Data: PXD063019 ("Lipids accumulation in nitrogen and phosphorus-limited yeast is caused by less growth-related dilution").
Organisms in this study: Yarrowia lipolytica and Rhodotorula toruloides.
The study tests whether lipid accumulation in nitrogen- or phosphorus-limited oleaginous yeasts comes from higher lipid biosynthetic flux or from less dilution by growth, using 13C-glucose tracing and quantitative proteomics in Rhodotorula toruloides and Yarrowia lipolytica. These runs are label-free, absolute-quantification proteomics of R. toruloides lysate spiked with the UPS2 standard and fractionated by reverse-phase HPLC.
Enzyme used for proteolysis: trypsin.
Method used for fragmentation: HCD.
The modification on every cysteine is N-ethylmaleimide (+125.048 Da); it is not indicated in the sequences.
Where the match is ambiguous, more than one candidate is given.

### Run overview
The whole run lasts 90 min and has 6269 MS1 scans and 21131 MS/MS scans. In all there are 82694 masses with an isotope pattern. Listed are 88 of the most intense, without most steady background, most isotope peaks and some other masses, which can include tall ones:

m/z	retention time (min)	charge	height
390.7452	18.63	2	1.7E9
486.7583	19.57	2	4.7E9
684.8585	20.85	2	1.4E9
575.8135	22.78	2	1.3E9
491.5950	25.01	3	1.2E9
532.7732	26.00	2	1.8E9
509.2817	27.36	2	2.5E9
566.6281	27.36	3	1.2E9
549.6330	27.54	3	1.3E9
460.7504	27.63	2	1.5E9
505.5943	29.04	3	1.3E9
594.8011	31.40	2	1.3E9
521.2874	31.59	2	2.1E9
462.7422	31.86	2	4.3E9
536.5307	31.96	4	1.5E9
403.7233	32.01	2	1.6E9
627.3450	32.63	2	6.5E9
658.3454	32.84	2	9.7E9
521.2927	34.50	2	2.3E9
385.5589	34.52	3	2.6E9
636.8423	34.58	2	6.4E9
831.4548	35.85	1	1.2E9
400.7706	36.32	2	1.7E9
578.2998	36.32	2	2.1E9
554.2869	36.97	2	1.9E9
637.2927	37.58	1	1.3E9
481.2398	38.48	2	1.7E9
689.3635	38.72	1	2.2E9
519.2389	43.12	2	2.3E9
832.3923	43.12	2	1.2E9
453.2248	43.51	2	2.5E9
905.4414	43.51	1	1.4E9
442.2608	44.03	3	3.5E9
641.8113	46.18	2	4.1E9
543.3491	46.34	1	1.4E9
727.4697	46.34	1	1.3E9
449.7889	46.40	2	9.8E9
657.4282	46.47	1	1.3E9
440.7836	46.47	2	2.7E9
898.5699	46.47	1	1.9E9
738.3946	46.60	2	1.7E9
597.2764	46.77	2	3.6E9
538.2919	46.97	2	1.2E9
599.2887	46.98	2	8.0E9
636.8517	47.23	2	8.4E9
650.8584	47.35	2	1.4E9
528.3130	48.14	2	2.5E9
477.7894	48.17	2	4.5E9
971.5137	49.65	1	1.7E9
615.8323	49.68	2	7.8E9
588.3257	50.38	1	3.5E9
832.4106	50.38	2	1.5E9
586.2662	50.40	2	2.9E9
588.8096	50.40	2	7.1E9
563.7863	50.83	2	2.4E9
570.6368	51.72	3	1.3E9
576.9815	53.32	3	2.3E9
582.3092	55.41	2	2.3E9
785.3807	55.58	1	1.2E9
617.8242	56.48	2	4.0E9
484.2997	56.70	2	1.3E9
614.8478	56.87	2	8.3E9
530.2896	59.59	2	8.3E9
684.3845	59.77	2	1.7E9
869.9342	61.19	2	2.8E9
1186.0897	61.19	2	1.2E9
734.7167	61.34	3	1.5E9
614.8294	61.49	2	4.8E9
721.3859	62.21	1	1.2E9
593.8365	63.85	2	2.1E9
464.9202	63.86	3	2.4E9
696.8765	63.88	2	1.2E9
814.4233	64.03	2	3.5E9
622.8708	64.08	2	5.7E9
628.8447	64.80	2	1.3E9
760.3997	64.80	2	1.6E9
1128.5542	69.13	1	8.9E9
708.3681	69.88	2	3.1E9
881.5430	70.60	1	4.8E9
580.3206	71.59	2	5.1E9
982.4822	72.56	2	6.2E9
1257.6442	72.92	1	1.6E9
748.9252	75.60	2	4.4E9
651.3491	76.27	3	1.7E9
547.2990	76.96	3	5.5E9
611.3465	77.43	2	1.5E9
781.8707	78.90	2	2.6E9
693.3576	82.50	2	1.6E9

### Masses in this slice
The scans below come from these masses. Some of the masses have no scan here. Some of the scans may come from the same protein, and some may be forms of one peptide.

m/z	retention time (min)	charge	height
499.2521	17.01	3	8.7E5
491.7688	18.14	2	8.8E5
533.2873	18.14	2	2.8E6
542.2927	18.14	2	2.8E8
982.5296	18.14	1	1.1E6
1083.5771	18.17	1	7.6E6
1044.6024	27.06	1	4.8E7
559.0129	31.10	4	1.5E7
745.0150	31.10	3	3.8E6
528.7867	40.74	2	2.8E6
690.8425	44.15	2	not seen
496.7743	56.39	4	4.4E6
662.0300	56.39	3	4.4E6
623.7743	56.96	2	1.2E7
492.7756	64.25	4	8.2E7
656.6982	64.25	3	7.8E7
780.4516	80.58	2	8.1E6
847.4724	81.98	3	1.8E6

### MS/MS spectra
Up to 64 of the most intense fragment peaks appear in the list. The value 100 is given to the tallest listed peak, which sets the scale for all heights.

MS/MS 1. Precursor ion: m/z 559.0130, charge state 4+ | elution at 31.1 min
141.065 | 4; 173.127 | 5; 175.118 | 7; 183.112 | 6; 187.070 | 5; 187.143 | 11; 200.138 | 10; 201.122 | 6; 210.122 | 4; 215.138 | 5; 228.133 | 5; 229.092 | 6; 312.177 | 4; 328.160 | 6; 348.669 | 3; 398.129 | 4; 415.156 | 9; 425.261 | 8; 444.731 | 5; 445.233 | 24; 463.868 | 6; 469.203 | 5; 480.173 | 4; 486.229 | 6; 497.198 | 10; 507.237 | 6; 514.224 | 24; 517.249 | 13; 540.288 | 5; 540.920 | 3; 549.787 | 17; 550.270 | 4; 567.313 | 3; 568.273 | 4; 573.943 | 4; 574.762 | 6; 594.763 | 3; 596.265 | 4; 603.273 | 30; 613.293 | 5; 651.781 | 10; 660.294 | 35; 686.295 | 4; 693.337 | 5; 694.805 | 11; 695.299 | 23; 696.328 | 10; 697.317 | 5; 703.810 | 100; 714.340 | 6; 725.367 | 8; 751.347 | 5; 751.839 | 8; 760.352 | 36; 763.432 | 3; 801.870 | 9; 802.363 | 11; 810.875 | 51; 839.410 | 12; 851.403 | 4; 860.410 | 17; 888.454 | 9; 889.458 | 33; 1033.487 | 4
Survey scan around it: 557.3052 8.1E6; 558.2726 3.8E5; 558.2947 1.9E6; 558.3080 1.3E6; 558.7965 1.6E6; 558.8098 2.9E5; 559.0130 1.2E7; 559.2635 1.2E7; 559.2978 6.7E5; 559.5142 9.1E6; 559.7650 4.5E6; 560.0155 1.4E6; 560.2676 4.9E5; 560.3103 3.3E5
Peak identities: 175.118 y1 +R; 312.177 y2 +H; 425.261 y3 +L; 540.288 y4 +D; 725.367 y6 +GQ; 839.410 y7 +N; 1033.487 y9 +GH; 517.249 y9++; 574.762 y10++ +D; 603.273 y11++ +G; 660.294 y12++ +N; 703.810 y13++ +S; 760.352 y14++ +L; 507.237 y14+++; 810.875 y15++ +T; 540.920 y15+++; 860.410 y16++ +V; 573.943 y16+++; 187.070 b2 +AD; 415.156 b4 +NN; 514.224 b5 +V; 613.293 b6 +V; 714.340 b7 +T; 594.763 y11-NH3++; 651.781 y12-NH3++; 694.805 y13-H2O++; 695.299 y13-NH3++; 751.347 y14-H2O++; 751.839 y14-NH3++; 801.870 y15-H2O++; 802.363 y15-NH3++; 851.403 y16-H2O++; 398.129 b4-NH3; 497.198 b5-NH3; 596.265 b6-NH3; 696.328 b7-H2O; 697.317 b7-NH3; 486.229 a5; 173.127 int. VT-CO; 183.112 int. VT-H2O; 187.143 int. TL-CO; 201.122 int. VT; 215.138 int. TL; 229.092 int. NN; 328.160 int. NNV
Rank 1: ADNNVVTLSNGDGHNGQDLHR (0.99)

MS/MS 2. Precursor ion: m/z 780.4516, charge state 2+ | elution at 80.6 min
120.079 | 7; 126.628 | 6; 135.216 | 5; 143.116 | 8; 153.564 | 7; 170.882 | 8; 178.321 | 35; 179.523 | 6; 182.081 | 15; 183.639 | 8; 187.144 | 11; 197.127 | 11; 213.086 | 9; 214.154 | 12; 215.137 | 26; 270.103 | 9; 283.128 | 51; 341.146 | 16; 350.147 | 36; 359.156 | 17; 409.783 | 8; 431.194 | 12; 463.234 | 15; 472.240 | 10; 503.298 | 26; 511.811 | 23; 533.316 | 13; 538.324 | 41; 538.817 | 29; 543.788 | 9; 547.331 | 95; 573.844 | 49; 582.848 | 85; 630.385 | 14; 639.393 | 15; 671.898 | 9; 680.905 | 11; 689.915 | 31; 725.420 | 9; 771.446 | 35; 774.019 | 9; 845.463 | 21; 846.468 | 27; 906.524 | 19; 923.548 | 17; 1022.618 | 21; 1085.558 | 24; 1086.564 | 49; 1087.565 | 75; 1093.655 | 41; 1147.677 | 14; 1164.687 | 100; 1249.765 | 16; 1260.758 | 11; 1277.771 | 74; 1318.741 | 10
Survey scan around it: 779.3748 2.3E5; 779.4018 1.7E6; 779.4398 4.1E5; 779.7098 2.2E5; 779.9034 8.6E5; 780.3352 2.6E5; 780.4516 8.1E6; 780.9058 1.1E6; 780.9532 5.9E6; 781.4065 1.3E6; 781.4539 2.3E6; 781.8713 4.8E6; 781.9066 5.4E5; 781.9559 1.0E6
Peak identities: 182.081 y1 +Y; 283.128 y2 +T; 1318.741 y12; 923.548 b8; 1022.618 b9 +V; 511.811 b9++; 1093.655 b10 +A; 547.331 b10++; 1164.687 b11 +A; 582.848 b11++; 1277.771 b12 +L; 639.393 b12++; 689.915 b13++ +T; 906.524 b8-NH3; 503.298 b9-NH3++; 538.324 b10-H2O++; 538.817 b10-NH3++; 573.844 b11-H2O++; 1260.758 b12-NH3; 630.385 b12-H2O++; 680.905 b13-H2O++; 214.154 a2; 771.446 precursor-H2O++; 187.144 int. LT-CO; 197.127 int. PV; 215.137 int. LT
Rank 1: QIVVRPVMVAALTY (0.99)

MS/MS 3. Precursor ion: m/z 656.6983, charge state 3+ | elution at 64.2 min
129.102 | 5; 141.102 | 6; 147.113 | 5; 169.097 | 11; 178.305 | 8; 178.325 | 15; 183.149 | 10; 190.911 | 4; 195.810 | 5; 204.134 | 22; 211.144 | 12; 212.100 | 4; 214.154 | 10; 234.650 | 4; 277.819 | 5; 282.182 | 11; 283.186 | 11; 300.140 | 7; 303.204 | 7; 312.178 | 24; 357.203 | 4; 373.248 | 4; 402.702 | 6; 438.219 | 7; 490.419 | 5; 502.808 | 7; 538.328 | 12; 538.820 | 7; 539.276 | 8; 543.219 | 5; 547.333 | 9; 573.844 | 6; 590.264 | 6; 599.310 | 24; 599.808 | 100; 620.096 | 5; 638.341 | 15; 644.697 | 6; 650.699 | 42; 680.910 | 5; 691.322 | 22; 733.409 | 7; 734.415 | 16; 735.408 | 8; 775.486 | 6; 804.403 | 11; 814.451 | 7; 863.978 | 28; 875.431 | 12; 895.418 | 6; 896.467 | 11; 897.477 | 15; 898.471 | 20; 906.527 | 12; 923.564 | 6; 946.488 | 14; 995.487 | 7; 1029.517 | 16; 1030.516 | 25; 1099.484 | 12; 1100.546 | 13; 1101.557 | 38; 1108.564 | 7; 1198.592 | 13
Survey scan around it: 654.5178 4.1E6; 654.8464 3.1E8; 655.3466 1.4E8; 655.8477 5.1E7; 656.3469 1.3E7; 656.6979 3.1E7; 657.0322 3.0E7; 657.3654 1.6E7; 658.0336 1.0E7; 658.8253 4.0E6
Compared with scan 2, this peptide measures about 408.18 Da heavier. Recurring here: scan 2's b8 and b10++. Shifted by that mass: that scan's y1 to 590.264 (y4 here), y2 to 691.322 (y5 here).
Peak identities: 312.178 y2 +HR; 590.264 y4 +YD; 691.322 y5 +T; 804.403 y6 +L; 402.702 y6++; 875.431 y7 +A; 438.219 y7++; 946.488 y8 +A; 638.341 y11++ +VMV; 814.451 y14++ +VRP; 863.978 y15++ +V; 923.564 b8; 547.333 b10++ +VA; 897.477 b16++; 775.486 b7-NH3; 906.527 b8-NH3; 502.808 b9-H2O++; 538.328 b10-H2O++; 538.820 b10-NH3++; 573.844 b11-H2O++; 680.910 b13-H2O++; 214.154 a2; 650.699 precursor-H2O+++
Rank 1: QIVVRPVMVAALTYDHR (0.99)

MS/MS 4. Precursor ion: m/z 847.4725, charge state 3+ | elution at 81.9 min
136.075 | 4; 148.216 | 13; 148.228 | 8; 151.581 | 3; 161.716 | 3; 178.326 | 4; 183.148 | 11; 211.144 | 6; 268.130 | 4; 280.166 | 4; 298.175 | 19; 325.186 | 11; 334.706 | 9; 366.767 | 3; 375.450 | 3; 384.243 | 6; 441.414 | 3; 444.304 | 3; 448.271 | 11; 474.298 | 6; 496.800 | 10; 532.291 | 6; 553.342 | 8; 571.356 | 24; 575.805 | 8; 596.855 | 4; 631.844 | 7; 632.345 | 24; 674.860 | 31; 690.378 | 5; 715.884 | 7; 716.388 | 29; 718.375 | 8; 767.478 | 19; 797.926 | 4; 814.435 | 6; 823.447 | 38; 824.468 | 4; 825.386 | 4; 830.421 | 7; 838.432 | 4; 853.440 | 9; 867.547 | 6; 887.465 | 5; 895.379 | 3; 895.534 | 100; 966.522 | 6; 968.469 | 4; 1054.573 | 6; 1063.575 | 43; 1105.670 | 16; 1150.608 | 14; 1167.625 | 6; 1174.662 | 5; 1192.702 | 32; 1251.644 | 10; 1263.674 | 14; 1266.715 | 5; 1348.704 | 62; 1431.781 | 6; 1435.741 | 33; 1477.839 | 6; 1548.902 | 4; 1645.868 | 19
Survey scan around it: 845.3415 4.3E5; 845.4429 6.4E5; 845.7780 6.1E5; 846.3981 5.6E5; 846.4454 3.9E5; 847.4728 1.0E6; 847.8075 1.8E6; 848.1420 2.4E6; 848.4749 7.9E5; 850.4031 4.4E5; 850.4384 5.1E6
Peak identities: 474.298 y4; 690.378 y6 +TD; 853.440 y7 +Y; 966.522 y8 +L; 1063.575 y9 +P; 532.291 y9++; 1150.608 y10 +S; 575.805 y10++; 1251.644 y11 +T; 1348.704 y12 +P; 674.860 y12++; 1435.741 y13 +S; 718.375 y13++; 1645.868 y15 +PL; 823.447 y15++; 887.465 y16++ +Q; 571.356 b5; 334.706 b6++ +P; 767.478 b7 +V; 384.243 b7++; 895.534 b8 +Q; 448.271 b8++; 496.800 b9++ +P; 1105.670 b10 +L; 553.342 b10++; 1192.702 b11 +S; 596.855 b11++; 1477.839 b14 +PTS; 814.435 y15-H2O++; 1174.662 b22-H2O++; 183.148 int. LP-CO; 211.144 int. LP; 280.166 int. SLP-H2O; 298.175 int. SLP; 325.186 int. PVQ; 136.075 immonium Y
Rank 1: RLTSLPVQPLSPTSPLYTDLVSR (0.99)

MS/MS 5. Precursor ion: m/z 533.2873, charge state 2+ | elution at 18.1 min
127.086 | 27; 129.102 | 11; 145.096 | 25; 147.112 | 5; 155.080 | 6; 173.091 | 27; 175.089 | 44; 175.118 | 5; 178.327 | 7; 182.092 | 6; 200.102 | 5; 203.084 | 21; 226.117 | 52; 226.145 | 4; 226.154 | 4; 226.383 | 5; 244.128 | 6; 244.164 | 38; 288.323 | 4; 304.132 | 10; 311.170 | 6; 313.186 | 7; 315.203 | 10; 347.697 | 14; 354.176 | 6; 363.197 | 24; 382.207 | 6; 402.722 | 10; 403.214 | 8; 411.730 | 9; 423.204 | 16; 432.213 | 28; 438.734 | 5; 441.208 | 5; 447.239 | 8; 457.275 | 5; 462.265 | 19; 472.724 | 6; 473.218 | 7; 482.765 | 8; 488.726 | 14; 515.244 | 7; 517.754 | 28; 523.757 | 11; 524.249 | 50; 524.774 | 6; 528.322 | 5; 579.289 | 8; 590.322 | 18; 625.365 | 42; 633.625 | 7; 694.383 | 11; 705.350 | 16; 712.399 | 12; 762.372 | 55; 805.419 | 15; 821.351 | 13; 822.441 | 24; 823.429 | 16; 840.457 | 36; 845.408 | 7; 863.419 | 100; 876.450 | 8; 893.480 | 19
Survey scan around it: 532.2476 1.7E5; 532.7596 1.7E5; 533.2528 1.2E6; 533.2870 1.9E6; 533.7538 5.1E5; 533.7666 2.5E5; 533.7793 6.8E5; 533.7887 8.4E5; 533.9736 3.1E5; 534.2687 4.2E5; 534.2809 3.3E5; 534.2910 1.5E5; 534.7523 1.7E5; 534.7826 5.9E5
Peak identities: 147.112 y1 +K; 244.164 y2 +P; 315.203 y3 +A; 457.275 y5 +AA; 625.365 y7 +PA; 313.186 y7++; 694.383 y8 +S[Dehydrated]; 347.697 y8++; 822.441 y9 +Q; 411.730 y9++; 893.480 y10 +A; 447.239 y10++; 482.765 y11++ +A; 173.091 b2 +TA; 244.128 b3 +A; 441.208 b5 +QS[Dehydrated]; 129.102 y1-H2O; 226.154 y2-H2O; 805.419 y9-NH3; 402.722 y9-H2O++; 403.214 y9-NH3++; 876.450 y10-NH3; 438.734 y10-NH3++; 155.080 b2-H2O; 226.117 b3-H2O; 354.176 b4-H2O; 145.096 a2; 524.774 precursor-NH3++; 311.170 int. PAAA; 382.207 int. PAAAA
Rank 1: TAAQS[Dehydrated]PAAAAPK (0.30)

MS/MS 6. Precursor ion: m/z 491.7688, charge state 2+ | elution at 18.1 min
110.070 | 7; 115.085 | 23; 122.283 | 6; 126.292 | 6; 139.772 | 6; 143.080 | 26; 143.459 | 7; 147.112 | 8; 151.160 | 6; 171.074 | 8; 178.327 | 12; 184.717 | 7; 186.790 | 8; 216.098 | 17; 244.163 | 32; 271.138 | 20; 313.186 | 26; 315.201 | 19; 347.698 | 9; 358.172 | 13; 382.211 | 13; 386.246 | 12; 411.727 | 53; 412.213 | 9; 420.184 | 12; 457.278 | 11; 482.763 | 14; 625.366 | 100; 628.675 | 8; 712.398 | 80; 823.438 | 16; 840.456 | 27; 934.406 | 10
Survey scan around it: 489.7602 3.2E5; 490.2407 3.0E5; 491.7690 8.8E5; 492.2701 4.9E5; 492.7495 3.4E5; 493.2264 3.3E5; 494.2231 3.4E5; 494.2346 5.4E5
Peak identities: 147.112 y1 +K; 244.163 y2 +P; 315.201 y3 +A; 386.246 y4 +A; 457.278 y5 +A; 625.366 y7 +PA; 313.186 y7++; 712.398 y8 +S; 840.456 y9 +Q; 143.080 b2 +AA; 271.138 b3 +Q; 358.172 b4 +S; 347.698 y8-H2O++; 823.438 y9-NH3; 411.727 y9-H2O++; 412.213 y9-NH3++; 115.085 a2; 482.763 precursor-H2O++; 216.098 int. QS; 382.211 int. PAAAA
Rank 1: AAQSPAAAAPK (0.99)

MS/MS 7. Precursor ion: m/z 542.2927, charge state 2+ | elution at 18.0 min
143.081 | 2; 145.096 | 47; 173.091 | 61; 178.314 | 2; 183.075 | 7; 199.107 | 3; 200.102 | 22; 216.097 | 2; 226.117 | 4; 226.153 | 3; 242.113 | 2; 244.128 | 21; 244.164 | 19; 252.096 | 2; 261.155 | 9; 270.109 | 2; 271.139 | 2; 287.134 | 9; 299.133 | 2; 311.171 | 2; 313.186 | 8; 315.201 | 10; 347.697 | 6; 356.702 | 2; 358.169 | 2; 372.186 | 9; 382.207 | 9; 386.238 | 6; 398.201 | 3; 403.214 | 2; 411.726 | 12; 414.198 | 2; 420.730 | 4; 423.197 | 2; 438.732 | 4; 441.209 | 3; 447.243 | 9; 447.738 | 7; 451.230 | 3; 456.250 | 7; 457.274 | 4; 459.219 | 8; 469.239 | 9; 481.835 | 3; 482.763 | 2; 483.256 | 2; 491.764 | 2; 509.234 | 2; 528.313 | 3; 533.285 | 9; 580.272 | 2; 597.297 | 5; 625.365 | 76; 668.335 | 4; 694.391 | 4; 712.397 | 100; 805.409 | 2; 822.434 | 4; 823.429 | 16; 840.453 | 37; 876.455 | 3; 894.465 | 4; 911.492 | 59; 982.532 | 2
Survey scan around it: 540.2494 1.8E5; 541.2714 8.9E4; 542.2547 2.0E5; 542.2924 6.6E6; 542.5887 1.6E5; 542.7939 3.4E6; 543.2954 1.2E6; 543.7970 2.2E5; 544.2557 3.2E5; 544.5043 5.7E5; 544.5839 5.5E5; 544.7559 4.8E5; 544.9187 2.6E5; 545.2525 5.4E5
Compared with scan 6, the neutral mass is about 101.05 Da heavier. The two peak together, so the shorter may have broken off the longer in the ion source. Shared peaks include that scan's y2, y3, y4, y5, y7, y7++, y8 and y9. Moved by the same mass: that scan's b2 to 244.128 (b3 here), b3 to 372.186 (b4 here), b4 to 459.219 (b5 here).
Peak identities: 244.164 y2 +PK; 315.201 y3 +A; 386.238 y4 +A; 457.274 y5 +A; 528.313 y6 +A; 625.365 y7 +P; 313.186 y7++; 712.397 y8 +S; 356.702 y8++; 840.453 y9 +Q; 420.730 y9++; 911.492 y10 +A; 456.250 y10++; 982.532 y11 +A; 491.764 y11++; 173.091 b2 +TA; 244.128 b3 +A; 372.186 b4 +Q; 459.219 b5 +S; 226.153 y2-H2O; 694.391 y8-H2O; 347.697 y8-H2O++; 822.434 y9-H2O; 823.429 y9-NH3; 411.726 y9-H2O++; 894.465 y10-NH3; 447.243 y10-H2O++; 447.738 y10-NH3++; 482.763 y11-H2O++; 483.256 y11-NH3++; 226.117 b3-H2O; 441.209 b5-H2O; 145.096 a2; 533.285 precursor-H2O++; 143.081 int. AA; 200.102 int. AQ; 216.097 int. QS; 271.139 int. AAQ; 287.134 int. AQS; 311.171 int. PAAA; 358.169 int. AAQS; 382.207 int. PAAAA
Rank 1: TAAQSPAAAAPK (0.99)

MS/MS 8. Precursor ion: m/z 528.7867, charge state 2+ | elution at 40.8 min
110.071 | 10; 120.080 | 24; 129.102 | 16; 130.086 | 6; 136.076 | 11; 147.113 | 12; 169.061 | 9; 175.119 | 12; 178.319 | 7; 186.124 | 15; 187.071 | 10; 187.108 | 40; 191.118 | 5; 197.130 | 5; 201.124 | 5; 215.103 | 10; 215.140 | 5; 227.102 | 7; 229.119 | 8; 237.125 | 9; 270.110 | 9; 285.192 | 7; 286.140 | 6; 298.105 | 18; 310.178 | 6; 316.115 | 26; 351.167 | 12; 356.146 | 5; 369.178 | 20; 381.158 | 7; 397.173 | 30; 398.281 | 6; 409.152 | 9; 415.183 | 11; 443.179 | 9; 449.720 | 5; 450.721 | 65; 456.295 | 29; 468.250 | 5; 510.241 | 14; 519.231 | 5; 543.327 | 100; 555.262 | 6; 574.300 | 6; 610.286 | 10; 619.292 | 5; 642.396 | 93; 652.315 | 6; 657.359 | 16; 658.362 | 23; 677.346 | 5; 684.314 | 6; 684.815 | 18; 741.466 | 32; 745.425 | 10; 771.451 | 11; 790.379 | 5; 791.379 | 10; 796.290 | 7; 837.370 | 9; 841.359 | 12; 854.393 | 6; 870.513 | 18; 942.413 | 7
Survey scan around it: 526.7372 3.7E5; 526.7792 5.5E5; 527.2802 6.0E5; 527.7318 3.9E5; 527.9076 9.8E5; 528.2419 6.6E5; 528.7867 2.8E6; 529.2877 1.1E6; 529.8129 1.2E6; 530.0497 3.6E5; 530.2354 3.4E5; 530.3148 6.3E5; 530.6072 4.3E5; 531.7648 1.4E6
Peak identities: 175.119 y1 +R; 456.295 y4 +PLA; 543.327 y5 +S; 642.396 y6 +V; 741.466 y7 +V; 870.513 y8 +E; 187.071 b2 +EG; 316.115 b3 +E; 415.183 b4 +V; 169.061 b2-H2O; 298.105 b3-H2O; 397.173 b4-H2O; 187.108 int. VS; 201.124 int. EV-CO; 229.119 int. EV; 286.140 int. GEV
Rank 1: EGEVVSPLAR (0.99)

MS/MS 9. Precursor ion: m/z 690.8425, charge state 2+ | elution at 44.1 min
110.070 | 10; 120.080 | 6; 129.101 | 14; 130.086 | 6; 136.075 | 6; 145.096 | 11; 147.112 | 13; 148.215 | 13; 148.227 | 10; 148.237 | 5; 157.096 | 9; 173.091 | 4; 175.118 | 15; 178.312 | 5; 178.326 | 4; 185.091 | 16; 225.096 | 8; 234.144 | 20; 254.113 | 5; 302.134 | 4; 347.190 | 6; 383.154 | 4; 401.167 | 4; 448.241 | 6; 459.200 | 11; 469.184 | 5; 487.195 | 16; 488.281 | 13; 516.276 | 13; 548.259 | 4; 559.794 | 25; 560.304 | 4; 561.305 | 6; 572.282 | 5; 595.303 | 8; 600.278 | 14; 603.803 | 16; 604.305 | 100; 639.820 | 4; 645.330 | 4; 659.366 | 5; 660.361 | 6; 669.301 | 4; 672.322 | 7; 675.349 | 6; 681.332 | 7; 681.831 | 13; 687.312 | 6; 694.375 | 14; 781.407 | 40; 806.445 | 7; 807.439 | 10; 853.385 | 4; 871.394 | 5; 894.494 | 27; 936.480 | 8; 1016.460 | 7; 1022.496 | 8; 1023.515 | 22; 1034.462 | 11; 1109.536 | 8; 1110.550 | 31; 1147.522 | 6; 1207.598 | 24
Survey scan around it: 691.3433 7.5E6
Peak identities: 147.112 y1 +K; 234.144 y2 +S; 694.375 y6; 781.407 y7 +S; 894.494 y8 +I; 516.276 y9++ +H; 559.794 y10++ +S; 487.195 b4; 600.278 b5 +I; 687.312 b6 +S; 871.394 b8 +PS; 1034.462 b9 +Y; 1147.522 b10 +L; 129.101 y1-H2O; 130.086 y1-NH3; 469.184 b4-H2O; 669.301 b6-H2O; 853.385 b8-H2O; 1016.460 b9-H2O; 459.200 a4; 572.282 a5; 681.831 precursor-H2O++; 110.070 immonium H; 120.080 immonium F; 136.075 immonium Y
Rank 1: FDSHISPSYLSK (0.99)

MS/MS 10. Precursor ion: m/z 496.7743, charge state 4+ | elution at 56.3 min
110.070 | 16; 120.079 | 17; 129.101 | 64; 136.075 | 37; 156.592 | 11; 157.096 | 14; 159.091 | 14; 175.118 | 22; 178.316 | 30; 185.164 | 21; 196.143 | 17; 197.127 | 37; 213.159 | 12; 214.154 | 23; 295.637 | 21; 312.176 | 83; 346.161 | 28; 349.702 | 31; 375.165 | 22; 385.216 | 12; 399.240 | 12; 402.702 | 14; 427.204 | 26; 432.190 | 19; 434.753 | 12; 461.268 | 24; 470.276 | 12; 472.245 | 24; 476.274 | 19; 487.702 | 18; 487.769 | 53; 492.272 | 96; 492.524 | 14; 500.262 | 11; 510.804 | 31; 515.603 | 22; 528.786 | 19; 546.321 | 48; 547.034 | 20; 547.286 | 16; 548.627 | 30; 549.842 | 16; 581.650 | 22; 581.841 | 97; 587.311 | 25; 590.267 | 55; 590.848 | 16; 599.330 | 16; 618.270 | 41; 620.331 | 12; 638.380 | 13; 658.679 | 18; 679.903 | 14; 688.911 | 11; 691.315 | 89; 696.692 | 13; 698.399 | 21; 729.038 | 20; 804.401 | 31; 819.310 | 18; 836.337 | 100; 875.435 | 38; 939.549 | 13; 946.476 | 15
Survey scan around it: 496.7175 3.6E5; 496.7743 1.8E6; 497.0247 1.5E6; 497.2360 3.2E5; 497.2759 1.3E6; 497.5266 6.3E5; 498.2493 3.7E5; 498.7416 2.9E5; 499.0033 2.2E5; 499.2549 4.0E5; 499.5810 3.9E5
Relative to scan 3, this peptide measures about 16.00 Da heavier. The peaks in common include scan 3's y2, y4, y5, y6, y6++, y7 and y8. Moved by the same mass: scan 3's b8 to 939.549.
Peak identities: 175.118 y1 +R; 312.176 y2 +H; 156.592 y2++; 427.204 y3 +D; 590.267 y4 +Y; 295.637 y4++; 691.315 y5 +T; 346.161 y5++; 804.401 y6 +L; 402.702 y6++; 875.435 y7 +A; 946.476 y8 +A; 515.603 y13+++; 548.627 y14+++ +V; 581.650 y15+++ +V; 939.549 b8; 470.276 b8++; 590.848 b11++ +VAA; 461.268 b8-H2O++; 510.804 b9-H2O++; 546.321 b10-H2O++; 581.841 b11-H2O++; 638.380 b12-H2O++; 688.911 b13-H2O++; 214.154 a2; 492.272 precursor-H2O++++; 492.524 precursor-NH3++++; 185.164 int. IV-CO; 197.127 int. PV; 213.159 int. IV; 500.262 int. RPVM[Oxidation]; 110.070 immonium H; 136.075 immonium Y
Rank 1: QIVVRPVM[Oxidation]VAALTYDHR (0.99)

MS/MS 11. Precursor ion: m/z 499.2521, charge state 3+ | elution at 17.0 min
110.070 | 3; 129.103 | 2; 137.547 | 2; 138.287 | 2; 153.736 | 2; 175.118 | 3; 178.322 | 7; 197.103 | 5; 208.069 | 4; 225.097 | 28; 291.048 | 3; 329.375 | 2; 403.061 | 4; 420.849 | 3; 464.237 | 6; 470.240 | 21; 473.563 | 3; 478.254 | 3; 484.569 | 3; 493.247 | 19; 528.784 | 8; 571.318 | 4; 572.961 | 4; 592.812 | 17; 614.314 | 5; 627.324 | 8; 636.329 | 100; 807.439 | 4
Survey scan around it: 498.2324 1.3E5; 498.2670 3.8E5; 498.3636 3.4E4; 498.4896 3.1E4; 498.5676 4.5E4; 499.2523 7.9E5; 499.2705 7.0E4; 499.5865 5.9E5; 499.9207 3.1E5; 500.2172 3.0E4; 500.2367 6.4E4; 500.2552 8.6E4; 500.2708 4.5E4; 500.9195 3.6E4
Peak identities: 175.118 y1 +R; 571.318 y5; 478.254 y8++ +MPR; 528.784 y9++ +T; 592.812 y10++ +Q; 636.329 y11++ +S; 470.240 y12+++ +H; 225.097 b2 +SH; 807.439 y7-NH3; 627.324 y11-H2O++; 197.103 a2; 493.247 precursor-H2O+++; 110.070 immonium H
Rank 1: SHSQTMPRPTPTR (0.98)

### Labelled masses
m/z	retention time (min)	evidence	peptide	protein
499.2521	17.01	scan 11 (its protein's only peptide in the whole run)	SHSQTMPRPTPTR	BY PROTMAP: gi|472587234|gb|EMS24733.1| Cation/H+ exchanger [Rhodosporidium toruloides NP11] gi|647401158|emb|CDR47200.1| RHTO0S14e00584g1_1 [Rhodosporidium toruloides] (A0A0K3C725) (rests on one peptide)
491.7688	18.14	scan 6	AAQSPAAAAPK	dihydrolipoyllysine-residue succinyltransferase (A0A2T0AFC5)
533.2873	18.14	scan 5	TAAQS[Dehydrated]PAAAAPK (only a guess)	dihydrolipoyllysine-residue succinyltransferase (A0A2T0AFC5), if the peptide is right
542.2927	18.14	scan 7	TAAQSPAAAAPK	dihydrolipoyllysine-residue succinyltransferase (A0A2T0AFC5)
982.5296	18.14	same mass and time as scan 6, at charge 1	AAQSPAAAAPK	dihydrolipoyllysine-residue succinyltransferase (A0A2T0AFC5)
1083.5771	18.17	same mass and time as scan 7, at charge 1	TAAQSPAAAAPK	dihydrolipoyllysine-residue succinyltransferase (A0A2T0AFC5)
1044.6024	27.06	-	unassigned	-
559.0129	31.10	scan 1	ADNNVVTLSNGDGHNGQDLHR	Amino acid transporter (A0A0K3CLZ8)
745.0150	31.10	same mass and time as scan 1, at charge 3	ADNNVVTLSNGDGHNGQDLHR	Amino acid transporter (A0A0K3CLZ8)
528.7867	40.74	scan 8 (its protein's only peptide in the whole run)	EGEVVSPLAR	beta-glucosidase (A0A511KBG9) (rests on one peptide)
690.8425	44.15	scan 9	FDSHISPSYLSK	BY PROTMAP: gi|472580465|gb|EMS18265.1| AAA family ATPase [Rhodosporidium toruloides NP11] gi|647395116|emb|CDR36309.1| RHTO0S02e00122g1_1 [Rhodosporidium toruloides] (A0A0K3CRX6)
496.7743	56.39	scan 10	QIVVRPVM[Oxidation]VAALTYDHR	dihydrolipoyllysine-residue succinyltransferase (A0A2T0AFC5)
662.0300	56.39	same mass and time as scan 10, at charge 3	QIVVRPVM[Oxidation]VAALTYDHR	dihydrolipoyllysine-residue succinyltransferase (A0A2T0AFC5)
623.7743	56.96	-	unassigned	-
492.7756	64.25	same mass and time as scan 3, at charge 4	QIVVRPVMVAALTYDHR	dihydrolipoyllysine-residue succinyltransferase (A0A2T0AFC5)
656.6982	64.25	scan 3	QIVVRPVMVAALTYDHR	dihydrolipoyllysine-residue succinyltransferase (A0A2T0AFC5)
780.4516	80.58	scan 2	QIVVRPVMVAALTY	dihydrolipoyllysine-residue succinyltransferase (A0A2T0AFC5)
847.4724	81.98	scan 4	RLTSLPVQPLSPTSPLYTDLVSR	BY PROTMAP: gi|472580465|gb|EMS18265.1| AAA family ATPase [Rhodosporidium toruloides NP11] gi|647395116|emb|CDR36309.1| RHTO0S02e00122g1_1 [Rhodosporidium toruloides] (A0A0K3CRX6)

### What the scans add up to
- Scans 2, 3, 6, 7 and 10: 4 peptides of dihydrolipoyllysine-residue succinyltransferase (AAT19DRAFT_12116, A0A2T0AFC5). These scans cover residues 195-206 and 401-417 of its 445 residues. Scan 5 may belong here too.
- Scans 4 and 9: 2 peptides of BY PROTMAP: gi|472580465|gb|EMS18265.1| AAA family ATPase [Rhodosporidium toruloides NP11] gi|647395116|emb|CDR36309.1| RHTO0S02e00122g1_1 [Rhodosporidium toruloides] (FGENESH: predicted gene_17.206, A0A0K3CRX6). These scans cover residues 367-389 and 762-773 of its 846 residues.